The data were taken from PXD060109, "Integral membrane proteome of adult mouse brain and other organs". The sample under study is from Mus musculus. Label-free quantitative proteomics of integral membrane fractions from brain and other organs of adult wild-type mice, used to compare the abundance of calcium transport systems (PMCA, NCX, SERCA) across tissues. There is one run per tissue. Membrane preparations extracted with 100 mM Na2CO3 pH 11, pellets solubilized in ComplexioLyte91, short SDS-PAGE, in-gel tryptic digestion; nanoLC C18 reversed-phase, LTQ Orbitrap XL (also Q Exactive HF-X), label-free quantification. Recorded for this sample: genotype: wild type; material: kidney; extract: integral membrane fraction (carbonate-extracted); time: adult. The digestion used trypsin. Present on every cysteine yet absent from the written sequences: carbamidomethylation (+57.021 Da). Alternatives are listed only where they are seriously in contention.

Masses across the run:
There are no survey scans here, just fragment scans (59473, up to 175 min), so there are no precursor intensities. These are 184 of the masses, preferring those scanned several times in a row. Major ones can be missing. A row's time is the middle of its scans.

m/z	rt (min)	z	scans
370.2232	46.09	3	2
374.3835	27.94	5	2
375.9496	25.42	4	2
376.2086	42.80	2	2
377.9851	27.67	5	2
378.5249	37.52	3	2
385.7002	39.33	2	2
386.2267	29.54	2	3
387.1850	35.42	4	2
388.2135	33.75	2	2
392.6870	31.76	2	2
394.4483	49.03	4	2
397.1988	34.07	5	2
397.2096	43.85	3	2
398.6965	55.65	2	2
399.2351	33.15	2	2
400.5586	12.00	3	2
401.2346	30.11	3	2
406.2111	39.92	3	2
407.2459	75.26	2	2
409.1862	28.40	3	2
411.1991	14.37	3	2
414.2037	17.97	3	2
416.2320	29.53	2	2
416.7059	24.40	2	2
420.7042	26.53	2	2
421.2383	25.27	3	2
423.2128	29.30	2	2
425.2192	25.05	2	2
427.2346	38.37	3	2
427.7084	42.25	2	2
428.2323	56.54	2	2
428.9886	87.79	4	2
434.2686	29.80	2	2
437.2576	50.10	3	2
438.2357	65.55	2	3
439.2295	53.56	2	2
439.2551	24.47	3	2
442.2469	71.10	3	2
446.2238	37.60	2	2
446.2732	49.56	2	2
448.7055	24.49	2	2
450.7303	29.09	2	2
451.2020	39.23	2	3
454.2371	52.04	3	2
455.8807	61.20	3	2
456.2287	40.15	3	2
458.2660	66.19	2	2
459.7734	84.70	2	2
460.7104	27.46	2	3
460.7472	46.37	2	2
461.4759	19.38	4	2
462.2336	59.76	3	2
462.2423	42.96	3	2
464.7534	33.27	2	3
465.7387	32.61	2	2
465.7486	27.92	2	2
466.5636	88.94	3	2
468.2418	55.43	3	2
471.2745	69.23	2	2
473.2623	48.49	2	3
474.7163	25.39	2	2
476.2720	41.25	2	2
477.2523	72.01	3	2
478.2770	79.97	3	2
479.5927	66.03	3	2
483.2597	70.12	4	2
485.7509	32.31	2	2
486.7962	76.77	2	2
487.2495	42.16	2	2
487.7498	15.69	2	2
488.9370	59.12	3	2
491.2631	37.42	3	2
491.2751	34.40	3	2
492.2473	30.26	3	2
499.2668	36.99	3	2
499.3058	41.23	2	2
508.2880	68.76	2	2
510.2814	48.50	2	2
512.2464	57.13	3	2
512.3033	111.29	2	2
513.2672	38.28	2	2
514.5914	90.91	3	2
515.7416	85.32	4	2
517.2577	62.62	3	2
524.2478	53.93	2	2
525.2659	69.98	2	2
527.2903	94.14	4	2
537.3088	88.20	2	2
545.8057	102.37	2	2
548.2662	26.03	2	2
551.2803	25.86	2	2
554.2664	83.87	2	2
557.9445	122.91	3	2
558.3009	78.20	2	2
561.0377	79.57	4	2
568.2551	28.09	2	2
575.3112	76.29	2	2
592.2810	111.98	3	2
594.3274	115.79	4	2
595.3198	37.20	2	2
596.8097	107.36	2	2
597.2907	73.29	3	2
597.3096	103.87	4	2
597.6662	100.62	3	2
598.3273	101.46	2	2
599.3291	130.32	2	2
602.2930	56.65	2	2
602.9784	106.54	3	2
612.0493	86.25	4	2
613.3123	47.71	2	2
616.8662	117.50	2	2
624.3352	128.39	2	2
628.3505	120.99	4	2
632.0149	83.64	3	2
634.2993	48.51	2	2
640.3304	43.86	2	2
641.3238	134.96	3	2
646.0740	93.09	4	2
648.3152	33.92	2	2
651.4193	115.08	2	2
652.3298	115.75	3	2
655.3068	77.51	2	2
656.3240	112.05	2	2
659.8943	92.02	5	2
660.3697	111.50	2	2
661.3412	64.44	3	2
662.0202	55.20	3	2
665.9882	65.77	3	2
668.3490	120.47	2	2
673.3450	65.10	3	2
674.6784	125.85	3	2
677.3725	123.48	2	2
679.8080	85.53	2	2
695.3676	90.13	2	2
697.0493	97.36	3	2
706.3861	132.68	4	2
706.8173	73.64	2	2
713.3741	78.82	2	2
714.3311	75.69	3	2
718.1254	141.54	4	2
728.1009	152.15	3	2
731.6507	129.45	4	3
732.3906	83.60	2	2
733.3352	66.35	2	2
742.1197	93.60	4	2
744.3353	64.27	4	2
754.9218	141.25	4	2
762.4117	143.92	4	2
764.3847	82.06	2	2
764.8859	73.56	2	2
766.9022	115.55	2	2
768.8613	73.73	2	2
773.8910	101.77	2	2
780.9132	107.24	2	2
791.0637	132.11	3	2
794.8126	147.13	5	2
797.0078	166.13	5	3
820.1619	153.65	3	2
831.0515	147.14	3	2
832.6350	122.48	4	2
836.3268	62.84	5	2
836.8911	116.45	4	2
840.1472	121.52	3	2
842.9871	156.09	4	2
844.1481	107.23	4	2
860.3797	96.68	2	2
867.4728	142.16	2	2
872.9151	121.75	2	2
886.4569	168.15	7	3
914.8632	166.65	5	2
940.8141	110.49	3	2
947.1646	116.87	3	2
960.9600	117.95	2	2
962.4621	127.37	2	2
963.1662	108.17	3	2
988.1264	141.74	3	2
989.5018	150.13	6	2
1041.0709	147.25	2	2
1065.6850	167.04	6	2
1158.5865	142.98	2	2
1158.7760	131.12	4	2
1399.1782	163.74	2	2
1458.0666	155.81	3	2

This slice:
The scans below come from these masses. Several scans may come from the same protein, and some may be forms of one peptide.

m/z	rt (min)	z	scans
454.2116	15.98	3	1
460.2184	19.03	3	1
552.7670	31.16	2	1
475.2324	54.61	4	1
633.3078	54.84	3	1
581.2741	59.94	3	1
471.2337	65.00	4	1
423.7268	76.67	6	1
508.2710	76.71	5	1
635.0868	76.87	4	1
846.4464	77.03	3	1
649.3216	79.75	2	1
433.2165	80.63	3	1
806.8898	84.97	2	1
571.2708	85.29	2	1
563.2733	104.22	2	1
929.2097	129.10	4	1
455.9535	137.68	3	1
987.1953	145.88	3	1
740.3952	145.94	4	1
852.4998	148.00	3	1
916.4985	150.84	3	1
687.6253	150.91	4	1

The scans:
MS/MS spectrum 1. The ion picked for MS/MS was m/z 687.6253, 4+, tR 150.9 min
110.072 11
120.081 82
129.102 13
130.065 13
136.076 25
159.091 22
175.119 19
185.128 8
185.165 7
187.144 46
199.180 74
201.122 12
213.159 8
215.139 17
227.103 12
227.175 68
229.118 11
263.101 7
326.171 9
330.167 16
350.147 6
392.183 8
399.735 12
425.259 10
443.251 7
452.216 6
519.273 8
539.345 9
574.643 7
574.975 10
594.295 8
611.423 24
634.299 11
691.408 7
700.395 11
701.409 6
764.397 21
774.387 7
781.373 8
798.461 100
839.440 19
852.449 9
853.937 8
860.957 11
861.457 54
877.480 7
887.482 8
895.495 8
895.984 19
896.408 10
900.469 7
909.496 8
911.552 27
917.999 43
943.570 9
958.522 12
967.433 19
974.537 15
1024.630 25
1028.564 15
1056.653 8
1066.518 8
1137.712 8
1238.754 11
Interpreted peaks:
* 175.119 = y1+ +R
* 425.259 = y3+ +LH
* 701.409 = y5+ +YL
* 798.461 = y6+ +P
* 399.735 = y6++
* 911.552 = y7+ +I
* 1024.630 = y8+ +L
* 1137.712 = y9+ +L
* 1238.754 = y10+ +T
* 215.139 = b2+ +TI
* 330.167 = b3+ +D
* 443.251 = b4+ +I
* 774.387 = b6-H2O+
* 187.144 = a2+
* 199.180 = internal-LL-CO
* 201.122 = internal-ID-CO
* 227.175 = internal-LL
* 229.118 = internal-ID
* 263.101 = internal-FD
* 350.147 = internal-YW
* 392.183 = internal-DIY
* 110.072 = imm H
* 120.081 = imm F
* 136.076 = imm Y
* 159.091 = imm W
Candidates: {"TIDIYWLFDDGGLTLLIPYLLHR": 0.99}
From: Solute carrier family 12 member 3 (Slc12a3, P59158)
Probably mixed in: VLEQSLTEVSGLIPEVLNAFPILLR, charge 4, m/z 688.40; its peaks: b2+ 213.159, y5+ 611.423, b8+ 900.469, y8+ 943.570, y9+ 1056.653

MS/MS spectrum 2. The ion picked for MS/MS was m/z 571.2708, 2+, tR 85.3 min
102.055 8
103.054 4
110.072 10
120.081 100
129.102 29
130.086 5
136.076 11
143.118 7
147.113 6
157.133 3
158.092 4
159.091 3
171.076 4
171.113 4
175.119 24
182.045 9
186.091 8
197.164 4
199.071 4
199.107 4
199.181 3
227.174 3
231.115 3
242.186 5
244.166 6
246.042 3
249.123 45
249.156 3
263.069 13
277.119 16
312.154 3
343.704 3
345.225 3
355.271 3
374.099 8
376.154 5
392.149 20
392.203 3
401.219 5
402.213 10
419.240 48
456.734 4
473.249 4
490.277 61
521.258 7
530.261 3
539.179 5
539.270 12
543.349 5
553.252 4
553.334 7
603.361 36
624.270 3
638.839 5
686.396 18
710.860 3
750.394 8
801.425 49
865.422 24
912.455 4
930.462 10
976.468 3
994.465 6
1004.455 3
Interpreted peaks:
* 175.119 = y1+ +R
* 419.240 = y3+ +PF
* 490.277 = y4+ +A
* 603.361 = y5+ +I
* 750.394 = y6+ +M[+15.9949]
* 865.422 = y7+ +D
* 994.465 = y8+ +E
* 277.119 = b2+ +FE
* 392.149 = b3+ +D
* 539.179 = b4+ +M[+15.9949]
* 158.092 = y1-NH3+
* 402.213 = y3-NH3+
* 473.249 = y4-NH3+
* 686.396 = y6-CH4SO+
* 801.425 = y7-CH4SO+
* 930.462 = y8-CH4SO+
* 249.123 = a2+
* 539.270 = prec-CH4SO++
* 263.069 = internal-DM[+15.9949]
* 376.154 = internal-DM[+15.9949]I
* 102.055 = imm E
* 120.081 = imm F
Candidates: {"FEDM[+15.9949]IAPFR": 0.99}
From: Solute carrier family 12 member 3 (Slc12a3, P59158)

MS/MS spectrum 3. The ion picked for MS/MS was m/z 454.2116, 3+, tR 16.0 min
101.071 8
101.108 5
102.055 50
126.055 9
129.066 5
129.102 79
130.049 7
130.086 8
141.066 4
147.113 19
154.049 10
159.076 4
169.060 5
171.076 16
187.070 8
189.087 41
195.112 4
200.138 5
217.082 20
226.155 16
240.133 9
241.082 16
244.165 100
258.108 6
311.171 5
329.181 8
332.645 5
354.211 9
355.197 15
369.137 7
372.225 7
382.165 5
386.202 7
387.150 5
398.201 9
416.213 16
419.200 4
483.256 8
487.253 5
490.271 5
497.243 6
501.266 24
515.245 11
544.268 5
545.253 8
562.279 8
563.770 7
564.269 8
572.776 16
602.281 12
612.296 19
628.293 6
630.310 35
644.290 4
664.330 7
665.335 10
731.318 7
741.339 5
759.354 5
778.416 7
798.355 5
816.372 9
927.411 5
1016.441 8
Interpreted peaks:
* 147.113 = y1+ +K
* 244.165 = y2+ +P
* 372.225 = y3+ +Q
* 501.266 = y4+ +E
* 630.310 = y5+ +E
* 759.354 = y6+ +E
* 816.372 = y7+ +G
* 1016.441 = y9+ +AE
* 572.776 = y10++ +K
* 217.082 = b2+ +SE
* 416.213 = b4+ +KA
* 545.253 = b5+ +E
* 602.281 = b6+ +G
* 731.318 = b7+ +E
* 129.102 = y1-H2O+
* 130.086 = y1-NH3+
* 226.155 = y2-H2O+
* 354.211 = y3-H2O+
* 355.197 = y3-NH3+
* 483.256 = y4-H2O+
* 612.296 = y5-H2O+
* 741.339 = y6-H2O+
* 798.355 = y7-H2O+
* 927.411 = y8-H2O+
* 563.770 = y10-H2O++
* 564.269 = y10-NH3++
* 628.293 = y11-H2O++
* 398.201 = b4-H2O+
* 189.087 = a2+
* 159.076 = internal-EG-CO
* 169.060 = internal-EG-H2O
* 187.070 = internal-EG
* 200.138 = internal-KA
* 258.108 = internal-EQ
* 311.171 = internal-EKA-H2O
* 329.181 = internal-EKA
* 386.202 = internal-KAEG
* 387.150 = internal-EEQ
* 101.071 = imm Q
* 101.108 = imm K
* 102.055 = imm E
Candidates: {"SEKAEGEEEQPK": 0.99}
From: Protein XRP2 (Rp2, Q9EPK2)

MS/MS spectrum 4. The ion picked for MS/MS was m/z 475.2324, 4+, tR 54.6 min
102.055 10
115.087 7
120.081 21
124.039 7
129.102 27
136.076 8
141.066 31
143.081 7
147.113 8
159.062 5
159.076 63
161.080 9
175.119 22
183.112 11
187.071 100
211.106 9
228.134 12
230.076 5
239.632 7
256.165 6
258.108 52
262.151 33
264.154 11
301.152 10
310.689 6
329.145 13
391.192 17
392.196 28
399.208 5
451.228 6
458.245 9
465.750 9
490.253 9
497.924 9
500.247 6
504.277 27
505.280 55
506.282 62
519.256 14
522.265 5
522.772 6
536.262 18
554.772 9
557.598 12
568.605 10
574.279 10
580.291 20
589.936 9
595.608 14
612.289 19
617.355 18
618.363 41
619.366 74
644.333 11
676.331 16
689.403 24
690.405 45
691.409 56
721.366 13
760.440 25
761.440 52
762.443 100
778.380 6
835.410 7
Interpreted peaks:
* 175.119 = y1+ +R
* 239.632 = y3++ +M[+15.9949]R
* 490.253 = y8++
* 554.772 = y9++ +E
* 612.289 = y10++ +D
* 676.331 = y11++ +K
* 451.228 = y11+++
* 500.247 = y12+++ +F
* 778.380 = y13++ +G
* 519.256 = y13+++
* 557.598 = y14+++ +D
* 595.608 = y15+++ +N
* 228.134 = b2+ +LN
* 522.772 = y9-CH4SO++
* 580.291 = y10-CH4SO++
* 644.333 = y11-CH4SO++
* 211.106 = b2-NH3+
* 102.055 = imm E
* 120.081 = imm F
Candidates: {"LNDGFKDEATVTEM[+15.9949]RR": 0.90}
From: Solute carrier family 12 member 3 (Slc12a3, P59158)

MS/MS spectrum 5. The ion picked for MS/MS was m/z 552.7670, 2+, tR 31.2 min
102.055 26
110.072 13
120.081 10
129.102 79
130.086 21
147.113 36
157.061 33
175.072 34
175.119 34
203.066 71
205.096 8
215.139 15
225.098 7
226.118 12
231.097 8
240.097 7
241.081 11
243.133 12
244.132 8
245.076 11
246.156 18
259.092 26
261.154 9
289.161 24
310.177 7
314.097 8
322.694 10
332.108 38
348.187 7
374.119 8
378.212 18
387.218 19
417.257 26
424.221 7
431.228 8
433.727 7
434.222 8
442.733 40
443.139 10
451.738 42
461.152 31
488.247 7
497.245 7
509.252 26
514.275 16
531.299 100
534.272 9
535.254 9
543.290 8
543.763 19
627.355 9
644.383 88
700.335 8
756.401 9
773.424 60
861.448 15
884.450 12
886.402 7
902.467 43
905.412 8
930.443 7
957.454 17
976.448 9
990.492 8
Interpreted peaks:
* 175.119 = y1+ +R
* 289.161 = y2+ +N
* 417.257 = y3+ +K
* 531.299 = y4+ +N
* 644.383 = y5+ +I
* 322.694 = y5++
* 773.424 = y6+ +E
* 387.218 = y6++
* 902.467 = y7+ +E
* 451.738 = y7++
* 509.252 = y8++ +D
* 203.066 = b2+ +SD
* 332.108 = b3+ +E
* 461.152 = b4+ +E
* 514.275 = y4-NH3+
* 627.355 = y5-NH3+
* 756.401 = y6-NH3+
* 378.212 = y6-H2O++
* 884.450 = y7-H2O+
* 442.733 = y7-H2O++
* 314.097 = b3-H2O+
* 443.139 = b4-H2O+
* 175.072 = a2+
* 543.763 = prec-H2O++
* 215.139 = internal-EI-CO
* 231.097 = internal-EE-CO
* 241.081 = internal-EE-H2O
* 243.133 = internal-EI
* 245.076 = internal-DE
* 259.092 = internal-EE
* 374.119 = internal-DEE
* 102.055 = imm E
Candidates: {"SDEEINKNR": 0.99}
From: Solute carrier family 12 member 3 (Slc12a3, P59158)

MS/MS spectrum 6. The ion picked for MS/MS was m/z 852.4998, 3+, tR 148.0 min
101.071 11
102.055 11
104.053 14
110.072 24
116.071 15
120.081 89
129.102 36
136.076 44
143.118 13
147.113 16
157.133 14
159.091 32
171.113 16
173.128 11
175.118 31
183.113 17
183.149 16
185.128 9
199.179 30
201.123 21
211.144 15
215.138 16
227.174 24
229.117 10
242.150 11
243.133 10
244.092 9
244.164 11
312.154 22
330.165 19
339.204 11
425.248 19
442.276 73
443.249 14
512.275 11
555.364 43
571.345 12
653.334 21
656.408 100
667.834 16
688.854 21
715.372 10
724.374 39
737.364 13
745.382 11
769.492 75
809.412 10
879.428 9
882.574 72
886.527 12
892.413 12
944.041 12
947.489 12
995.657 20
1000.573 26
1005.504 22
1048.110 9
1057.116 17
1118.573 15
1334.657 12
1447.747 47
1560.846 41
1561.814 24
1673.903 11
Interpreted peaks:
* 175.118 = y1+ +R
* 442.276 = y4+ +PIG
* 555.364 = y5+ +L
* 656.408 = y6+ +T
* 769.492 = y7+ +L
* 882.574 = y8+ +I
* 995.657 = y9+ +I
* 886.527 = y16++
* 944.041 = y17++ +D
* 1000.573 = y18++ +L
* 1057.116 = y19++ +L
* 201.123 = b2+ +LS
* 330.165 = b3+ +E
* 443.249 = b4+ +I
* 653.334 = b11++
* 688.854 = b12++ +A
* 1447.747 = b13+ +A
* 724.374 = b13++
* 1560.846 = b14+ +L
* 1673.903 = b15+ +I
* 425.248 = y4-NH3+
* 1048.110 = y19-H2O++
* 183.113 = b2-H2O+
* 312.154 = b3-H2O+
* 715.372 = b13-H2O++
* 173.128 = a2+
* 143.118 = internal-IG-CO
* 157.133 = internal-AL-CO
* 171.113 = internal-IG
* 183.149 = internal-LP-CO
* 185.128 = internal-AL
* 199.179 = internal-IL-CO
* 211.144 = internal-LP
* 215.138 = internal-LT
* 227.174 = internal-IL
* 229.117 = internal-LD
* 243.133 = internal-EI
* 102.055 = imm E
* 136.076 = imm Y
Candidates: {"LSEILLDYSRDAALIILTLPIGR": 0.99}
From: Solute carrier family 12 member 3 (Slc12a3, P59158)

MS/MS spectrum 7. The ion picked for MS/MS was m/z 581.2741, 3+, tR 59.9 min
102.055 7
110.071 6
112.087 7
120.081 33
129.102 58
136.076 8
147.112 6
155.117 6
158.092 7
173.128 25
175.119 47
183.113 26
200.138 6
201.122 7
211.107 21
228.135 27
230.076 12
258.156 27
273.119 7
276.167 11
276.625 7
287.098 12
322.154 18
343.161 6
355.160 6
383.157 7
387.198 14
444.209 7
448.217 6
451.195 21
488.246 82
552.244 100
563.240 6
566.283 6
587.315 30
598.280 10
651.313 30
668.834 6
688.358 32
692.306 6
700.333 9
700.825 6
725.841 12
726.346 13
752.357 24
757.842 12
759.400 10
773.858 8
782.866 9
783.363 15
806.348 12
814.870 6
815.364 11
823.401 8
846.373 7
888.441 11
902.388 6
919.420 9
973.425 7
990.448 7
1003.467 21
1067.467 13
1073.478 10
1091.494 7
Compared with scan 4, this peptide measures about 156.10 Da lighter. Recurring here: that scan's b2+ and y1+. Shifted by that mass, divided by the ion's charge: that scan's y11++ to 598.280 (y10++ here), y13++ to 700.333 (y12++ here).
Interpreted peaks:
* 175.119 = y1+ +R
* 322.154 = y2+ +M[+15.9949]
* 451.195 = y3+ +E
* 552.244 = y4+ +T
* 276.625 = y4++
* 651.313 = y5+ +V
* 752.357 = y6+ +T
* 823.401 = y7+ +A
* 1067.467 = y9+ +DE
* 598.280 = y10++ +K
* 700.333 = y12++ +GF
* 757.842 = y13++ +D
* 814.870 = y14++ +N
* 228.135 = b2+ +LN
* 343.161 = b3+ +D
* 919.420 = b8+
* 990.448 = b9+ +A
* 1091.494 = b10+ +T
* 158.092 = y1-NH3+
* 258.156 = y2-CH4SO+
* 387.198 = y3-CH4SO+
* 488.246 = y4-CH4SO+
* 587.315 = y5-CH4SO+
* 688.358 = y6-CH4SO+
* 759.400 = y7-CH4SO+
* 888.441 = y8-CH4SO+
* 1003.467 = y9-CH4SO+
* 566.283 = y10-CH4SO++
* 725.841 = y13-CH4SO++
* 782.866 = y14-CH4SO++
* 806.348 = y14-NH3++
* 211.107 = b2-NH3+
* 383.157 = b4-NH3+
* 902.388 = b8-NH3+
* 973.425 = b9-NH3+
* 1073.478 = b10-H2O+
* 200.138 = a2+
* 173.128 = internal-TV-CO
* 183.113 = internal-TV-H2O
* 201.122 = internal-TV
* 230.076 = internal-ND
* 287.098 = internal-NDG
* 444.209 = internal-KDEA
* 448.217 = internal-DGFK
* 102.055 = imm E
* 112.087 = imm R-NH3
* 120.081 = imm F
* 726.346 = y13-CH4SO++ isotope
* 783.363 = y14-CH4SO++ isotope
* 815.364 = y14++ isotope
Candidates: {"LNDGFKDEATVTEM[+15.9949]R": 0.99}
From: Solute carrier family 12 member 3 (Slc12a3, P59158)

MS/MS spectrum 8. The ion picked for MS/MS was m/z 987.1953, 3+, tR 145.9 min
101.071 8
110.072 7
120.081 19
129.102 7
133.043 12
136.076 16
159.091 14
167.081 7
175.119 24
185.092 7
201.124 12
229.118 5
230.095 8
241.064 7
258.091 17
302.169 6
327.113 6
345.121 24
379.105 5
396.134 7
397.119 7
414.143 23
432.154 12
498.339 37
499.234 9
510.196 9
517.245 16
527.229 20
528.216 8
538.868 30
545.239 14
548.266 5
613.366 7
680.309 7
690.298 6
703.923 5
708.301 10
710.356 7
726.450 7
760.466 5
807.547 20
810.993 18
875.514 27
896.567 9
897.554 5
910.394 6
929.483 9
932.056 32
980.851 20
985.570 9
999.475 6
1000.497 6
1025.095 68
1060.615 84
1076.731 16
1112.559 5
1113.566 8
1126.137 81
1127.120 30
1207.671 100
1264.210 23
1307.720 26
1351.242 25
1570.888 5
Interpreted peaks:
* 175.119 = y1+ +R
* 807.547 = y7+
* 1076.731 = y9+ +LR
* 538.868 = y9++
* 703.923 = y12++ +SQD
* 760.466 = y13++ +L
* 810.993 = y14++ +T
* 875.514 = y15++ +E
* 932.056 = y16++ +L
* 1025.095 = y17++ +W
* 1060.615 = y18++ +A
* 1126.137 = y19++ +M
* 1207.671 = y20++ +Y
* 1264.210 = y21++ +L
* 1307.720 = y22++ +S
* 1351.242 = y23++ +S
* 258.091 = b2+ +CP
* 345.121 = b3+ +S
* 432.154 = b4+ +S
* 545.239 = b5+ +L
* 708.301 = b6+ +Y
* 327.113 = b3-H2O+
* 414.143 = b4-H2O+
* 527.229 = b5-H2O+
* 690.298 = b6-H2O+
* 133.043 = a1+
* 230.095 = a2+
* 517.245 = a5+
* 680.309 = a6+
* 980.851 = prec-H2O+++
* 167.081 = internal-PS-H2O
* 185.092 = internal-PS
* 201.124 = internal-SL
* 229.118 = internal-DL
* 302.169 = internal-TLS
* 101.071 = imm Q
* 136.076 = imm Y
* 159.091 = imm W
Candidates: {"CPSSLYMAWLETLSQDLRPPVLLIR isolated at M+1": 0.50, "CPSSLYMAWLETLSQDIRPPVLLIR isolated at M+1": 0.50}
The sequence fits with Ile and with Leu.
From: Solute carrier family 12 member 3 (Slc12a3, P59158)

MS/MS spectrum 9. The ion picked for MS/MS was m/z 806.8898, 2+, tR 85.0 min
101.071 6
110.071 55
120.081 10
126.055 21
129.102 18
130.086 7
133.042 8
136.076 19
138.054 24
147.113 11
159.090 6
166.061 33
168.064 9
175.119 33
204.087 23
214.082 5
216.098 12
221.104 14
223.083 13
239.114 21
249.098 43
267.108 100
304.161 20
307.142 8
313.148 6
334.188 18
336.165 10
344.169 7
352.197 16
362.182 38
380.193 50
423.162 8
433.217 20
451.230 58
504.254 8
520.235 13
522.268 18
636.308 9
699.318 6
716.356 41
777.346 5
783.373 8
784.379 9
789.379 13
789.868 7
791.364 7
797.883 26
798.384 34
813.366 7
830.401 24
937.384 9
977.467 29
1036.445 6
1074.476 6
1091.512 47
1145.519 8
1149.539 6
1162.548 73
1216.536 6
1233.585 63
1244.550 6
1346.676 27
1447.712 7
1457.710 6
Interpreted peaks:
* 175.119 = y1+ +R
* 304.161 = y2+ +E
* 520.235 = y4+ +SE
* 716.356 = y6+ +PV
* 830.401 = y7+ +N
* 977.467 = y8+ +F
* 1091.512 = y9+ +N
* 1162.548 = y10+ +A
* 1233.585 = y11+ +A
* 1346.676 = y12+ +L
* 1447.712 = y13+ +T
* 166.061 = b1+ +[+27.9949]-H
* 267.108 = b2+ +T
* 380.193 = b3+ +L
* 451.230 = b4+ +A
* 522.268 = b5+ +A
* 636.308 = b6+ +N
* 783.373 = b7+ +F
* 813.366 = y7-NH3+
* 1074.476 = y9-NH3+
* 1145.519 = y10-NH3+
* 249.098 = b2-H2O+
* 362.182 = b3-H2O+
* 433.217 = b4-H2O+
* 504.254 = b5-H2O+
* 239.114 = a2+
* 352.197 = a3+
* 797.883 = prec-H2O++
* 110.071 = imm H
* 120.081 = imm F
* 798.384 = prec-H2O++ isotope
Candidates: {"[+27.9949]-HTLAANFNPVSEER": 0.90}
From: Cation-dependent mannose-6-phosphate receptor (M6pr, P24668)

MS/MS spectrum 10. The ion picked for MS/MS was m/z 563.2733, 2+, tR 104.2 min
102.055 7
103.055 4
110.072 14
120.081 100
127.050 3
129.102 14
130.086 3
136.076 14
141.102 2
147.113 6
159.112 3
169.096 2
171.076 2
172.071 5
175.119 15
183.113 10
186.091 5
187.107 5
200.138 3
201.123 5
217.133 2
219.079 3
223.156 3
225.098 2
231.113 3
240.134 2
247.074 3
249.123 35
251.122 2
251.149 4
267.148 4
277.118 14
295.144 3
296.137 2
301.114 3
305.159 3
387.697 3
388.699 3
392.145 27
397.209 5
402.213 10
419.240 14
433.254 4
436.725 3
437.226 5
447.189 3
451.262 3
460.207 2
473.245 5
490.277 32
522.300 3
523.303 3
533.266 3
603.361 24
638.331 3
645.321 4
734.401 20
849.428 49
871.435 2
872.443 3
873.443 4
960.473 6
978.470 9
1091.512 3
Against scan 2, this peptide measures about 16.00 Da lighter. The peaks in common include that scan's b2+, b3+, y1+, y3+, y4+ and y5+. Shifted by that mass: that scan's y6+ to 734.401, y7+ to 849.428, y8+ to 978.470.
Interpreted peaks:
* 175.119 = y1+ +R
* 419.240 = y3+ +PF
* 490.277 = y4+ +A
* 603.361 = y5+ +I
* 734.401 = y6+ +M
* 849.428 = y7+ +D
* 978.470 = y8+ +E
* 277.118 = b2+ +FE
* 392.145 = b3+ +D
* 305.159 = y2-NH3+
* 402.213 = y3-NH3+
* 473.245 = y4-NH3+
* 249.123 = a2+
* 141.102 = internal-AP-CO
* 169.096 = internal-AP
* 219.079 = internal-DM-CO
* 247.074 = internal-DM
* 102.055 = imm E
* 120.081 = imm F
Candidates: {"FEDMIAPFR": 0.99}
From: Solute carrier family 12 member 3 (Slc12a3, P59158)

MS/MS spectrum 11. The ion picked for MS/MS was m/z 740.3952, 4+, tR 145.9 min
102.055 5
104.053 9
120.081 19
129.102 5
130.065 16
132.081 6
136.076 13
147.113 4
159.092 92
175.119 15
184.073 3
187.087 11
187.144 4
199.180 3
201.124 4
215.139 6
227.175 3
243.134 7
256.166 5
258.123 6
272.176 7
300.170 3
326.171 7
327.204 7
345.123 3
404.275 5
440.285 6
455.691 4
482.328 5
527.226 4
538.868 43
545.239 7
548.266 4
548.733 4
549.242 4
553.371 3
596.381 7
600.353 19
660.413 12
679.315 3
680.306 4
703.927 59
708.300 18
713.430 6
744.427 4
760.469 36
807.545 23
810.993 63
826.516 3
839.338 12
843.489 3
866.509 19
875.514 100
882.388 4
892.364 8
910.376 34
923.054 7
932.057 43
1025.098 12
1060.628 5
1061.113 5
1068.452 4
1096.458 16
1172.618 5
Interpreted peaks:
* 175.119 = y1+ +R
* 807.545 = y7+
* 404.275 = y7++
* 482.328 = y8++ +R
* 538.868 = y9++ +L
* 596.381 = y10++ +D
* 660.413 = y11++ +Q
* 703.927 = y12++ +S
* 760.469 = y13++ +L
* 810.993 = y14++ +T
* 875.514 = y15++ +E
* 932.057 = y16++ +L
* 1025.098 = y17++ +W
* 345.123 = b3+ +CPS
* 545.239 = b5+ +SL
* 708.300 = b6+ +Y
* 839.338 = b7+ +M
* 910.376 = b8+ +A
* 1096.458 = b9+ +W
* 866.509 = y15-H2O++
* 923.054 = y16-H2O++
* 527.226 = b5-H2O+
* 892.364 = b8-H2O+
* 680.306 = a6+
* 882.388 = a8+
* 187.144 = internal-TL-CO
* 199.180 = internal-LL-CO
* 201.124 = internal-SL
* 215.139 = internal-TL
* 227.175 = internal-LL
* 243.134 = internal-LE
* 258.123 = internal-AW
* 272.176 = internal-WL-CO
* 300.170 = internal-WL
* 679.315 = internal-PSSLYM
* 102.055 = imm E
* 104.053 = imm M
* 136.076 = imm Y
* 159.092 = imm W
Candidates: {"CPSSLYMAWLETLSQDLRPPVLLIR": 0.50, "CPSSLYMAWLETLSQDIRPPVLLIR": 0.50}
The sequence fits with Ile and with Leu.
From: Solute carrier family 12 member 3 (Slc12a3, P59158)
Probably mixed in: AAIALLMDTFGCELLPWGIK, charge 3, m/z 740.39; its peaks: y1+ 147.113, b3+ 256.166, b4+ 327.204, b5+ 440.285, b6+ 553.371, y5+ 600.353, y6+ 713.430, y7+ 826.516, y10+ 1172.618

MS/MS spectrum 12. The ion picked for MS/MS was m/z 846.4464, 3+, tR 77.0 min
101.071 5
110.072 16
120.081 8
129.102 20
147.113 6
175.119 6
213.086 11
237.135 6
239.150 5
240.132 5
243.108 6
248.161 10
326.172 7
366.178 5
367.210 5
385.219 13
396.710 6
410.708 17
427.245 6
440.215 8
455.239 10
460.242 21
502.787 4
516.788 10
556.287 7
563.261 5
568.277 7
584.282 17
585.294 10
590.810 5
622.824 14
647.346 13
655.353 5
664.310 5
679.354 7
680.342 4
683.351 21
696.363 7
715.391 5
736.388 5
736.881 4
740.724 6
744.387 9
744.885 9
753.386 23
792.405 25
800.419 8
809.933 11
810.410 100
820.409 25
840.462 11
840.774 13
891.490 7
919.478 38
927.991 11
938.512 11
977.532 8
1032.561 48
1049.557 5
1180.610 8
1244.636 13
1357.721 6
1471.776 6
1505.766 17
Interpreted peaks:
* 147.113 = y1+ +K
* 248.161 = y2+ +T
* 385.219 = y3+ +H
* 585.294 = y5+ +AE
* 810.410 = y7+ +PQ
* 938.512 = y8+ +K
* 1180.610 = y10+ +NQ
* 590.810 = y10++
* 647.346 = y11++ +I
* 1505.766 = y13+ +PD
* 753.386 = y13++
* 809.933 = y14++ +L
* 927.991 = y16++ +HV
* 977.532 = y17++ +V
* 740.724 = y19+++ +HE
* 455.239 = b4+
* 584.282 = b5+ +E
* 683.351 = b6+ +V
* 820.409 = b7+ +H
* 410.708 = b7++
* 919.478 = b8+ +V
* 460.242 = b8++
* 1032.561 = b9+ +L
* 516.788 = b9++
* 1244.636 = b11+ +PD
* 622.824 = b11++
* 1357.721 = b12+ +I
* 1471.776 = b13+ +N
* 736.388 = b13++
* 800.419 = b14++ +Q
* 129.102 = y1-H2O+
* 367.210 = y3-H2O+
* 568.277 = y5-NH3+
* 792.405 = y7-H2O+
* 396.710 = y7-H2O++
* 744.387 = y13-H2O++
* 744.885 = y13-NH3++
* 427.245 = a4+
* 556.287 = a5+
* 655.353 = a6+
* 840.774 = prec-NH3+++
* 213.086 = internal-PD
* 237.135 = internal-VH
* 243.108 = internal-NQ
* 326.172 = internal-LPD
* 366.178 = internal-HEV
* 440.215 = internal-PDIN
* 563.261 = internal-PQAEH
* 696.363 = internal-PDINQK
* 101.071 = imm Q
* 110.072 = imm H
* 120.081 = imm F
Candidates: {"LGFHEVHVLPDINQKPQAEHTK": 0.99}
From: Solute carrier family 12 member 3 (Slc12a3, P59158)

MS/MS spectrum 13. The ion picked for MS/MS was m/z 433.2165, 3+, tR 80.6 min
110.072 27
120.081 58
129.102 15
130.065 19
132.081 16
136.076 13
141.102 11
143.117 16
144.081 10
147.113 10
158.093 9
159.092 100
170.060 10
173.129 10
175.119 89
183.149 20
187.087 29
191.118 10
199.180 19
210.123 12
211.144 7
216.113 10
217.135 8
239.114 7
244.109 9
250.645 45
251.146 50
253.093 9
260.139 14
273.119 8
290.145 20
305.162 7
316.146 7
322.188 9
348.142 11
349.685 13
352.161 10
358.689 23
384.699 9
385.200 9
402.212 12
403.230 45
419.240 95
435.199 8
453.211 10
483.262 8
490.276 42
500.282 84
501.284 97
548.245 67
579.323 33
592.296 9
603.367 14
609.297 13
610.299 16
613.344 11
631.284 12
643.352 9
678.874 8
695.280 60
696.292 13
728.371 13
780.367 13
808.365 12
Relative to scan 2, the neutral mass is about 156.10 Da heavier. The peaks in common include scan 2's y1+, y3+ and y4+. Moved by the same mass: scan 2's b3+ to 548.245 (b4+ here), b4+ to 695.280 (b5+ here).
Interpreted peaks:
* 175.119 = y1+ +R
* 322.188 = y2+ +F
* 419.240 = y3+ +P
* 210.123 = y3++
* 490.276 = y4+ +A
* 548.245 = b4+
* 695.280 = b5+ +M[+15.9949]
* 348.142 = b5++
* 808.365 = b6+ +I
* 158.093 = y1-NH3+
* 305.162 = y2-NH3+
* 402.212 = y3-NH3+
* 144.081 = b2-NH3++
* 631.284 = b5-CH4SO+
* 780.367 = a6+
* 120.081 = imm F
Candidates: {"RFEDM[+15.9949]IAPFR": 0.99}
From: Solute carrier family 12 member 3 (Slc12a3, P59158)

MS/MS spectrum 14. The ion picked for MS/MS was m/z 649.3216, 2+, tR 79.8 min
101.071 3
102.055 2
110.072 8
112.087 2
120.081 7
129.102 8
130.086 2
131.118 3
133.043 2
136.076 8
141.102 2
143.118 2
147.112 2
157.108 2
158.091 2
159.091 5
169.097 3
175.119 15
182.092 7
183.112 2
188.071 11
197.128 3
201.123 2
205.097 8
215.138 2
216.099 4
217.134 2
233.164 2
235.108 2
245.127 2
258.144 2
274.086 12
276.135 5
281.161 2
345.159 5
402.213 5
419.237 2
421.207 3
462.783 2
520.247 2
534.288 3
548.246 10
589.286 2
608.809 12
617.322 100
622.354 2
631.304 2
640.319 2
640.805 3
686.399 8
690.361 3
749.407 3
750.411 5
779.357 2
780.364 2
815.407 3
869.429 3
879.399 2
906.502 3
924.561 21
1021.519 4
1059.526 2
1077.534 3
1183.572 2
Same neutral mass as scan 13, at another charge. Shared peaks include that scan's b4+, y1+ and y3+.
Interpreted peaks:
* 175.119 = y1+ +R
* 419.237 = y3+ +PF
* 750.411 = y6+ +M[+15.9949]IA
* 548.246 = b4+
* 879.399 = b7+ +M[+15.9949]IA
* 157.108 = y1-H2O+
* 158.091 = y1-NH3+
* 402.213 = y3-NH3+
* 686.399 = y6-CH4SO+
* 1077.534 = y9-CH4SO+
* 815.407 = b7-CH4SO+
* 1059.526 = b9-CH4SO+
* 617.322 = prec-CH4SO++
* 640.319 = prec-H2O++
* 640.805 = prec-NH3++
* 102.055 = imm E
* 112.087 = imm R-NH3
* 120.081 = imm F
Candidates: {"RFEDM[+15.9949]IAPFR": 0.90}
From: Solute carrier family 12 member 3 (Slc12a3, P59158)

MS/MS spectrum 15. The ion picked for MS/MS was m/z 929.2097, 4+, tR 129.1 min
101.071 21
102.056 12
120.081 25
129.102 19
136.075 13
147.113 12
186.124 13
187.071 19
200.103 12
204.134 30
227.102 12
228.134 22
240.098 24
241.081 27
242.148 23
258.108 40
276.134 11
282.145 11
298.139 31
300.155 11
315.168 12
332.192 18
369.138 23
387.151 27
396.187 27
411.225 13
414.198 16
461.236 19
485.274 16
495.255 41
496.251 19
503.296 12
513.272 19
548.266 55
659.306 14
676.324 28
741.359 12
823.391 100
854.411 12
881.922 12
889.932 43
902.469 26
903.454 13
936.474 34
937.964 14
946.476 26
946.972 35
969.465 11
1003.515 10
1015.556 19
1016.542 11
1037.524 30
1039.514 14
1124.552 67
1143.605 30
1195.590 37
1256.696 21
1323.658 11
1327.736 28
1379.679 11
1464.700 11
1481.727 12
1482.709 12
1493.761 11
Interpreted peaks:
* 147.113 = y1+ +K
* 204.134 = y2+ +G
* 332.192 = y3+ +Q
* 461.236 = y4+ +E
* 548.266 = y5+ +S
* 676.324 = y6+ +Q
* 823.391 = y7+ +F
* 936.474 = y8+ +I
* 1037.524 = y9+ +T
* 1124.552 = y10+ +S
* 1195.590 = y11+ +A
* 1323.658 = y12+ +Q
* 187.071 = b2+ +EG
* 300.155 = b3+ +L
* 414.198 = b4+ +N
* 513.272 = b5+ +V
* 1481.727 = b14+
* 741.359 = b14++
* 854.411 = b16++ +PE
* 889.932 = b17++ +A
* 946.476 = b18++ +L
* 129.102 = y1-H2O+
* 186.124 = y2-H2O+
* 315.168 = y3-NH3+
* 659.306 = y6-NH3+
* 282.145 = b3-H2O+
* 396.187 = b4-H2O+
* 495.255 = b5-H2O+
* 1464.700 = b14-NH3+
* 937.964 = b18-NH3++
* 102.056 = a1+
* 485.274 = a5+
* 200.103 = internal-QA
* 227.102 = internal-PE
* 228.134 = internal-LN
* 240.098 = internal-QE-H2O
* 242.148 = internal-LQ
* 258.108 = internal-QE
* 276.134 = internal-FQ
* 298.139 = internal-PEA
* 369.138 = internal-QEE-H2O
* 387.151 = internal-QEE
* 411.225 = internal-PEAL
* 101.071 = imm Q
* 120.081 = imm F
* 946.972 = b18++ isotope
Candidates: {"EGLNVSEALQTHTTPEALIQEEQASTIFQSEQGK": 0.99}
From: Solute carrier family 12 member 3 (Slc12a3, P59158)

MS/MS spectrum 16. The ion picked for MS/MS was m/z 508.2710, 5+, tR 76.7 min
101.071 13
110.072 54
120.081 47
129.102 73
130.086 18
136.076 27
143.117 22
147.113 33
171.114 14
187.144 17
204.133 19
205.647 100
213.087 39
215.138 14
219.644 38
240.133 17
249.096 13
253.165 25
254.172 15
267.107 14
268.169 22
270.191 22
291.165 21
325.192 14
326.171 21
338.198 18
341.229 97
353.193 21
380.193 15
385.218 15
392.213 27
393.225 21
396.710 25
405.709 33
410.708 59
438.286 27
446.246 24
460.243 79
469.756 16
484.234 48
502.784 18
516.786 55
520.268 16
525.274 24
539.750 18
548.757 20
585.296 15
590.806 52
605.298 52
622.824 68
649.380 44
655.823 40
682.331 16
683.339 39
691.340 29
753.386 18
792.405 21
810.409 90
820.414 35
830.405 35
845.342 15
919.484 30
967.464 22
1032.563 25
Same neutral mass as scan 12, at another charge and at about the same time. Shared peaks include that scan's b9++, b11++, y1+, y3+, y5+, y7+, y10++ and y13++.
Interpreted peaks:
* 147.113 = y1+ +K
* 385.218 = y3+ +HT
* 585.296 = y5+ +AE
* 810.409 = y7+ +PQ
* 405.709 = y7++
* 469.756 = y8++ +K
* 590.806 = y10++ +NQ
* 753.386 = y13++ +PDI
* 171.114 = b2+ +LG
* 820.414 = b7+
* 410.708 = b7++
* 919.484 = b8+ +V
* 460.243 = b8++
* 1032.563 = b9+ +L
* 516.786 = b9++
* 622.824 = b11++ +PD
* 129.102 = y1-H2O+
* 130.086 = y1-NH3+
* 792.405 = y7-H2O+
* 525.274 = y9-NH3++
* 143.117 = a2+
* 213.087 = internal-PD
* 249.096 = internal-HE-H2O
* 267.107 = internal-HE
* 326.171 = internal-LPD
* 101.071 = imm Q
* 110.072 = imm H
* 120.081 = imm F
Candidates: {"LGFHEVHVLPDINQKPQAEHTK": 0.99}
From: Solute carrier family 12 member 3 (Slc12a3, P59158)
Probably mixed in: LRAPPNATLEHFYQTSGK, charge 4, m/z 508.27; its peaks: y2+ 204.133, b2+ 270.191, y3+ 291.165, b3+ 341.229, y4+ 392.213, y5+ 520.268, b6+ 649.380, y6+ 683.339, y7+ 830.405, y8+ 967.464

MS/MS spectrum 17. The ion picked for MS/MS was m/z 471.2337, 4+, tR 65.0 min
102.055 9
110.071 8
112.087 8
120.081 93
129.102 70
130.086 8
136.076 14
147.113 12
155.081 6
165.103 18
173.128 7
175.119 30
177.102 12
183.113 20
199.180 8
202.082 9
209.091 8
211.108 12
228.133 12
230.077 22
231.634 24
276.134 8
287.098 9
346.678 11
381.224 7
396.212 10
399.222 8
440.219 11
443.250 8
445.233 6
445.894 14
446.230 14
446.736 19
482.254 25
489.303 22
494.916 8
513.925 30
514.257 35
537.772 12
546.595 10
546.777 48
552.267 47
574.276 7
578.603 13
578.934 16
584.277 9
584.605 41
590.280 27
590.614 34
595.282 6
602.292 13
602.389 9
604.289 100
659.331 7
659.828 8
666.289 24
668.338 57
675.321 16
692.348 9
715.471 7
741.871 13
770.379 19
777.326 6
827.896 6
Relative to scan 4, the neutral mass is about 15.99 Da lighter. Recurring here: scan 4's b2+ and y1+. Moved by the same mass, divided by the ion's charge: scan 4's y3++ to 231.634, y8++ to 482.254, y9++ to 546.777, y10++ to 604.289, y11++ to 668.338.
Interpreted peaks:
* 175.119 = y1+ +R
* 231.634 = y3++ +MR
* 692.348 = y5+ +TE
* 346.678 = y5++
* 396.212 = y6++ +V
* 446.736 = y7++ +T
* 482.254 = y8++ +A
* 546.777 = y9++ +E
* 604.289 = y10++ +D
* 668.338 = y11++ +K
* 445.894 = y11+++
* 741.871 = y12++ +F
* 494.916 = y12+++
* 770.379 = y13++ +G
* 513.925 = y13+++
* 827.896 = y14++ +D
* 552.267 = y14+++
* 590.280 = y15+++ +N
* 228.133 = b2+ +LN
* 445.233 = y3-NH3+
* 574.276 = y4-NH3+
* 675.321 = y5-NH3+
* 537.772 = y9-H2O++
* 595.282 = y10-H2O++
* 659.331 = y11-H2O++
* 659.828 = y11-NH3++
* 211.108 = b2-NH3+
* 202.082 = internal-ND-CO
* 230.077 = internal-ND
* 287.098 = internal-NDG
* 102.055 = imm E
* 112.087 = imm R-NH3
* 120.081 = imm F
* 446.230 = y11+++ isotope
* 514.257 = y13+++ isotope
* 590.614 = y15+++ isotope
Candidates: {"LNDGFKDEATVTEMRR": 0.99}
From: Solute carrier family 12 member 3 (Slc12a3, P59158)

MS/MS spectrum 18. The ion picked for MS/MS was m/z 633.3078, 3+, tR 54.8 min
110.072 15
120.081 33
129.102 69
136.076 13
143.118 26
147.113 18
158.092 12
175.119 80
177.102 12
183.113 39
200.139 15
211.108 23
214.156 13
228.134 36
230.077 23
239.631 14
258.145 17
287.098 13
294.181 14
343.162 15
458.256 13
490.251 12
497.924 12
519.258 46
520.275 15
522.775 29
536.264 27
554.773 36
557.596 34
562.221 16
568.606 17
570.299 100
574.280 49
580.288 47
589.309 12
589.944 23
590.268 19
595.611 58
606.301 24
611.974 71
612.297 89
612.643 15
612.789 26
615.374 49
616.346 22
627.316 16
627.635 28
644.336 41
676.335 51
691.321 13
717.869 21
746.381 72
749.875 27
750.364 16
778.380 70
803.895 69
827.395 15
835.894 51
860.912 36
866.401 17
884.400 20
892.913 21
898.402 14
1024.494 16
Same neutral mass as scan 4, at another charge and at about the same time. The peaks in common include scan 4's y3++, y8++, y9++, y11++, y13++, y13+++, y14+++ and y15+++.
Interpreted peaks:
* 175.119 = y1+ +R
* 239.631 = y3++ +M[+15.9949]R
* 490.251 = y8++
* 554.773 = y9++ +E
* 676.335 = y11++ +KD
* 749.875 = y12++ +F
* 778.380 = y13++ +G
* 519.258 = y13+++
* 835.894 = y14++ +D
* 557.596 = y14+++
* 892.913 = y15++ +N
* 595.611 = y15+++
* 228.134 = b2+ +LN
* 343.162 = b3+ +D
* 158.092 = y1-NH3+
* 590.268 = y4-NH3+
* 691.321 = y5-NH3+
* 458.256 = y8-CH4SO++
* 522.775 = y9-CH4SO++
* 644.336 = y11-CH4SO++
* 717.869 = y12-CH4SO++
* 746.381 = y13-CH4SO++
* 803.895 = y14-CH4SO++
* 860.912 = y15-CH4SO++
* 884.400 = y15-NH3++
* 211.108 = b2-NH3+
* 200.139 = a2+
* 611.974 = prec-CH4SO+++
* 627.635 = prec-NH3+++
* 287.098 = internal-NDG
* 120.081 = imm F
Candidates: {"LNDGFKDEATVTEM[+15.9949]RR": 0.99}
From: Solute carrier family 12 member 3 (Slc12a3, P59158)

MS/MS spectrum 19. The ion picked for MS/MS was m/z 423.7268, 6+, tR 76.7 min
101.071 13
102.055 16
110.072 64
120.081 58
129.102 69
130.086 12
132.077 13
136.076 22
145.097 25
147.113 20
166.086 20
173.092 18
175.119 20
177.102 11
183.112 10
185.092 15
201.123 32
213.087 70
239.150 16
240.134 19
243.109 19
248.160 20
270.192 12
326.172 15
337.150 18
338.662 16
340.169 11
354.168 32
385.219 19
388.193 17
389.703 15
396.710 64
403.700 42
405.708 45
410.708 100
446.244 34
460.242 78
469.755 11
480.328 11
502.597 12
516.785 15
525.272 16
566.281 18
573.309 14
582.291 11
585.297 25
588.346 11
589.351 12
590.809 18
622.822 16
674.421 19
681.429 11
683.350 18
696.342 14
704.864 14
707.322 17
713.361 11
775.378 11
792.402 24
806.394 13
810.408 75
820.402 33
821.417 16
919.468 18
Same neutral mass as scan 12, at another charge and at about the same time. Recurring here: scan 12's b9++, b11++, y1+, y2+, y3+, y5+, y7+ and y10++.
Interpreted peaks:
* 147.113 = y1+ +K
* 248.160 = y2+ +T
* 385.219 = y3+ +H
* 585.297 = y5+ +AE
* 713.361 = y6+ +Q
* 810.408 = y7+ +P
* 405.708 = y7++
* 469.755 = y8++ +K
* 590.809 = y10++ +NQ
* 704.864 = y12++ +DI
* 502.597 = y13+++ +P
* 573.309 = y15+++ +VL
* 683.350 = b6+
* 820.402 = b7+ +H
* 410.708 = b7++
* 919.468 = b8+ +V
* 460.242 = b8++
* 516.785 = b9++ +L
* 622.822 = b11++ +PD
* 129.102 = y1-H2O+
* 130.086 = y1-NH3+
* 792.402 = y7-H2O+
* 525.272 = y9-NH3++
* 582.291 = y10-NH3++
* 185.092 = internal-PD-CO
* 213.087 = internal-PD
* 243.109 = internal-NQ
* 326.172 = internal-LPD
* 101.071 = imm Q
* 102.055 = imm E
* 110.072 = imm H
* 120.081 = imm F
Candidates: {"LGFHEVHVLPDINQKPQAEHTK": 0.99}
From: Solute carrier family 12 member 3 (Slc12a3, P59158)

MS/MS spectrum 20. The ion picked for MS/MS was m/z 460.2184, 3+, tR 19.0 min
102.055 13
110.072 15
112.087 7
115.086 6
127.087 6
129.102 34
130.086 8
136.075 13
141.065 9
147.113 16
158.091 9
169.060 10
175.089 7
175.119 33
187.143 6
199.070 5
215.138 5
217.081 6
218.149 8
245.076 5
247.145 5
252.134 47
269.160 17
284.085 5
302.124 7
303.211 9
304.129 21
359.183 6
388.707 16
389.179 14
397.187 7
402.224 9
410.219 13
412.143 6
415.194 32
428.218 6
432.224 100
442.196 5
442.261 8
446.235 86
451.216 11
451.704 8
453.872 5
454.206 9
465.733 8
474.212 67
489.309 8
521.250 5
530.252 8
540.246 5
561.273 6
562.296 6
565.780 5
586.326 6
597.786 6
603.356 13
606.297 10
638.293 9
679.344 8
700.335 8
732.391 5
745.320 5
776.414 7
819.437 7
Interpreted peaks:
* 175.119 = y1+ +R
* 303.211 = y2+ +K
* 489.309 = y4+ +SV
* 603.356 = y5+ +N
* 732.391 = y6+ +E
* 819.437 = y7+ +S
* 410.219 = y7++
* 586.326 = y5-NH3+
* 465.733 = y8-H2O++
* 530.252 = y9-H2O++
* 169.060 = b2-NH3+
* 284.085 = b3-NH3+
* 412.143 = b4-H2O+
* 158.091 = a2+
* 453.872 = prec-H2O+++
* 454.206 = prec-NH3+++
* 102.055 = imm E
* 112.087 = imm R-NH3
Candidates: {"QGDEESENSVKR isolated at M+1": 0.90}
From: Adenylate cyclase type 9 (Adcy9, P51830)

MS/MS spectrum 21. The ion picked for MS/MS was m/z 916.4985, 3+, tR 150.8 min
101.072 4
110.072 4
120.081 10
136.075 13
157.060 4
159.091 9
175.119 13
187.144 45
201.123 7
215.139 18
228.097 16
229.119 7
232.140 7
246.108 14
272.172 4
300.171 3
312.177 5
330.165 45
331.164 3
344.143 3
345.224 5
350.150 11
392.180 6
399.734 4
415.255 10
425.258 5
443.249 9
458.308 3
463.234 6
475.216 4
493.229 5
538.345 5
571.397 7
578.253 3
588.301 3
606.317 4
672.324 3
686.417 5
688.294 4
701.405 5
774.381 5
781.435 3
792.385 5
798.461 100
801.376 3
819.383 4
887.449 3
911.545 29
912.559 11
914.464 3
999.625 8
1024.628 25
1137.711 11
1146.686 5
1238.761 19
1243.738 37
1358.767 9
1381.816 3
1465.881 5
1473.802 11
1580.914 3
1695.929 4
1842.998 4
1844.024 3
The same neutral mass as scan 1, at another charge and at about the same time. Shared peaks include that scan's y3+, y5+, y6+, y6++, y7+, y8+, y9+ and y10+.
Interpreted peaks:
* 175.119 = y1+ +R
* 312.177 = y2+ +H
* 425.258 = y3+ +L
* 538.345 = y4+ +L
* 701.405 = y5+ +Y
* 798.461 = y6+ +P
* 399.734 = y6++
* 911.545 = y7+ +I
* 1024.628 = y8+ +L
* 1137.711 = y9+ +L
* 1238.761 = y10+ +T
* 1465.881 = y13+ +GGL
* 1580.914 = y14+ +D
* 1695.929 = y15+ +D
* 1842.998 = y16+ +F
* 215.139 = b2+ +TI
* 330.165 = b3+ +D
* 443.249 = b4+ +I
* 606.317 = b5+ +Y
* 792.385 = b6+ +W
* 781.435 = y6-NH3+
* 588.301 = b5-H2O+
* 774.381 = b6-H2O+
* 187.144 = a2+
* 415.255 = a4+
* 201.123 = internal-ID-CO
* 229.119 = internal-ID
* 300.171 = internal-WL
* 350.150 = internal-YW
* 392.180 = internal-DIY
* 463.234 = internal-IYW
* 110.072 = imm H
* 120.081 = imm F
* 136.075 = imm Y
* 159.091 = imm W
Candidates: {"TIDIYWLFDDGGLTLLIPYLLHR": 0.99}
From: Solute carrier family 12 member 3 (Slc12a3, P59158)
Probably mixed in: SSALDDPFSILDLLLGR, charge 2, m/z 916.50; its peaks: y2+ 232.140, b3+ 246.108, y3+ 345.224, y4+ 458.308, y6+ 686.417, y10+ 1146.686, y11+ 1243.738, y12+ 1358.767, y13+ 1473.802

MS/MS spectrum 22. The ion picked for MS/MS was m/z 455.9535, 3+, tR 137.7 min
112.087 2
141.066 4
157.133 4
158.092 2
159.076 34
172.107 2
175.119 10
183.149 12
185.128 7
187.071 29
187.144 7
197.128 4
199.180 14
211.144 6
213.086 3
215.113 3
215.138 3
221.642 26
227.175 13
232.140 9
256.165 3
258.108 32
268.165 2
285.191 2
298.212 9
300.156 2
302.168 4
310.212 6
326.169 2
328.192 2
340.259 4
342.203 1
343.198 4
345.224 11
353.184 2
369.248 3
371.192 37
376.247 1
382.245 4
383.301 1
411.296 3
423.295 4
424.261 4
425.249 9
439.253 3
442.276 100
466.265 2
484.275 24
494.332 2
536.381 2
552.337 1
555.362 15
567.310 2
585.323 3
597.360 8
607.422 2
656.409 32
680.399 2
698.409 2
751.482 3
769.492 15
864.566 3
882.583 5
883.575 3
Compared with scan 6, the neutral mass is about 1189.64 Da lighter. The peaks in common include that scan's y1+, y4+, y5+, y6+, y7+ and y8+. Moved by the same mass: scan 6's b13+ to 258.108 (b3+ here), b15+ to 484.275 (b5+ here).
Interpreted peaks:
* 175.119 = y1+ +R
* 232.140 = y2+ +G
* 345.224 = y3+ +I
* 442.276 = y4+ +P
* 221.642 = y4++
* 555.362 = y5+ +L
* 656.409 = y6+ +T
* 769.492 = y7+ +L
* 882.583 = y8+ +I
* 187.071 = b2+ +DA
* 258.108 = b3+ +A
* 371.192 = b4+ +L
* 484.275 = b5+ +I
* 597.360 = b6+ +I
* 158.092 = y1-NH3+
* 215.113 = y2-NH3+
* 425.249 = y4-NH3+
* 751.482 = y7-H2O+
* 376.247 = y7-H2O++
* 864.566 = y8-H2O+
* 353.184 = b4-H2O+
* 466.265 = b5-H2O+
* 159.076 = a2+
* 343.198 = a4+
* 157.133 = internal-AL-CO
* 183.149 = internal-LP-CO
* 185.128 = internal-AL
* 187.144 = internal-LT-CO
* 197.128 = internal-LT-H2O
* 199.180 = internal-LI-CO
* 211.144 = internal-LP
* 215.138 = internal-LT
* 227.175 = internal-LI
* 256.165 = internal-AAL
* 268.165 = internal-PIG
* 298.212 = internal-ALI
* 340.259 = internal-LII
* 369.248 = internal-AALI
* 411.296 = internal-ALII
* 112.087 = imm R-NH3
Candidates: {"DAALIILTLPIGR": 0.99}
From: Solute carrier family 12 member 3 (Slc12a3, P59158)

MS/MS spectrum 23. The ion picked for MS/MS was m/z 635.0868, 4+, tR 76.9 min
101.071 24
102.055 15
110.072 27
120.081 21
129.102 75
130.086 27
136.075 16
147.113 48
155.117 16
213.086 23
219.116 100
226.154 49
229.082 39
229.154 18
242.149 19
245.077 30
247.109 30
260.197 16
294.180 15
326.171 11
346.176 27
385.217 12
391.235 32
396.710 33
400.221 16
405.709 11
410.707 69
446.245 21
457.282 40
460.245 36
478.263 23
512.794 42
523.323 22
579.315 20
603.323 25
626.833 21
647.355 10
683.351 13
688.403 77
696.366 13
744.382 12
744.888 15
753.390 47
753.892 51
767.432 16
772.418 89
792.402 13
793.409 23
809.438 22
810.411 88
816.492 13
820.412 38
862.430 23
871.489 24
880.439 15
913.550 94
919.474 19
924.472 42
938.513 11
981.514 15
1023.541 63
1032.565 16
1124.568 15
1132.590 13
The same neutral mass as scan 16, in a different charge state and at about the same time. Recurring here: that scan's b8+, b8++, b9+, y1+, y3+, y7+, y7++ and y13++.
Interpreted peaks:
* 147.113 = y1+ +K
* 385.217 = y3+ +HT
* 810.411 = y7+
* 405.709 = y7++
* 938.513 = y8+ +K
* 647.355 = y11++ +INQ
* 753.390 = y13++ +PD
* 683.351 = b6+
* 820.412 = b7+ +H
* 410.707 = b7++
* 919.474 = b8+ +V
* 460.245 = b8++
* 1032.565 = b9+ +L
* 129.102 = y1-H2O+
* 130.086 = y1-NH3+
* 792.402 = y7-H2O+
* 396.710 = y7-H2O++
* 744.382 = y13-H2O++
* 744.888 = y13-NH3++
* 219.116 = b4-H2O++
* 326.171 = internal-LPD
* 696.366 = internal-PDINQK
* 101.071 = imm Q
* 102.055 = imm E
* 110.072 = imm H
* 120.081 = imm F
* 753.892 = y13++ isotope
Candidates: {"LGFHEVHVLPDINQKPQAEHTK": 0.90}
From: Solute carrier family 12 member 3 (Slc12a3, P59158)

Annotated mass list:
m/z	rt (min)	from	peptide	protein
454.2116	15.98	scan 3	SEKAEGEEEQPK	Rp2
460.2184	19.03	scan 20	QGDEESENSVKR isolated at M+1	Adcy9
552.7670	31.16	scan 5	SDEEINKNR	Slc12a3
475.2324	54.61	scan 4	LNDGFKDEATVTEM[+15.9949]RR	Slc12a3
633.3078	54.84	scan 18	LNDGFKDEATVTEM[+15.9949]RR	Slc12a3
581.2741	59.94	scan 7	LNDGFKDEATVTEM[+15.9949]R	Slc12a3
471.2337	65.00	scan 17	LNDGFKDEATVTEMRR	Slc12a3
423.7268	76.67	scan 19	LGFHEVHVLPDINQKPQAEHTK	Slc12a3
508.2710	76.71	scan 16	LGFHEVHVLPDINQKPQAEHTK	Slc12a3
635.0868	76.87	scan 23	LGFHEVHVLPDINQKPQAEHTK	Slc12a3
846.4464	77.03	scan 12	LGFHEVHVLPDINQKPQAEHTK	Slc12a3
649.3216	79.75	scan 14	RFEDM[+15.9949]IAPFR	Slc12a3
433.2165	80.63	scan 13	RFEDM[+15.9949]IAPFR	Slc12a3
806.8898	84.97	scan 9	[+27.9949]-HTLAANFNPVSEER	M6pr
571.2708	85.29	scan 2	FEDM[+15.9949]IAPFR	Slc12a3
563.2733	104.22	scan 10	FEDMIAPFR	Slc12a3
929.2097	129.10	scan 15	EGLNVSEALQTHTTPEALIQEEQASTIFQSEQGK	Slc12a3
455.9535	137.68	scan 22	DAALIILTLPIGR	Slc12a3
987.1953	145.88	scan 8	CPSSLYMAWLETLSQDLRPPVLLIR isolated at M+1 (I or L uncertain)	Slc12a3
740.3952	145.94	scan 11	CPSSLYMAWLETLSQDLRPPVLLIR (I or L uncertain)	Slc12a3
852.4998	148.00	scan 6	LSEILLDYSRDAALIILTLPIGR	Slc12a3
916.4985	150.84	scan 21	TIDIYWLFDDGGLTLLIPYLLHR	Slc12a3
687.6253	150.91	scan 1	TIDIYWLFDDGGLTLLIPYLLHR	Slc12a3

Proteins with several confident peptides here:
- Scans 1, 2, 4, 5, 6, 7, 8, 10, 11, 12, 13, 14, 15, 16, 17, 18, 19, 21, 22 and 23: 11 peptides of Solute carrier family 12 member 3 (Slc12a3, P59158). These scans cover residues 776-809, 811-833, 869-916, 923-931, 940-962 and 966-990 of its 1002 residues.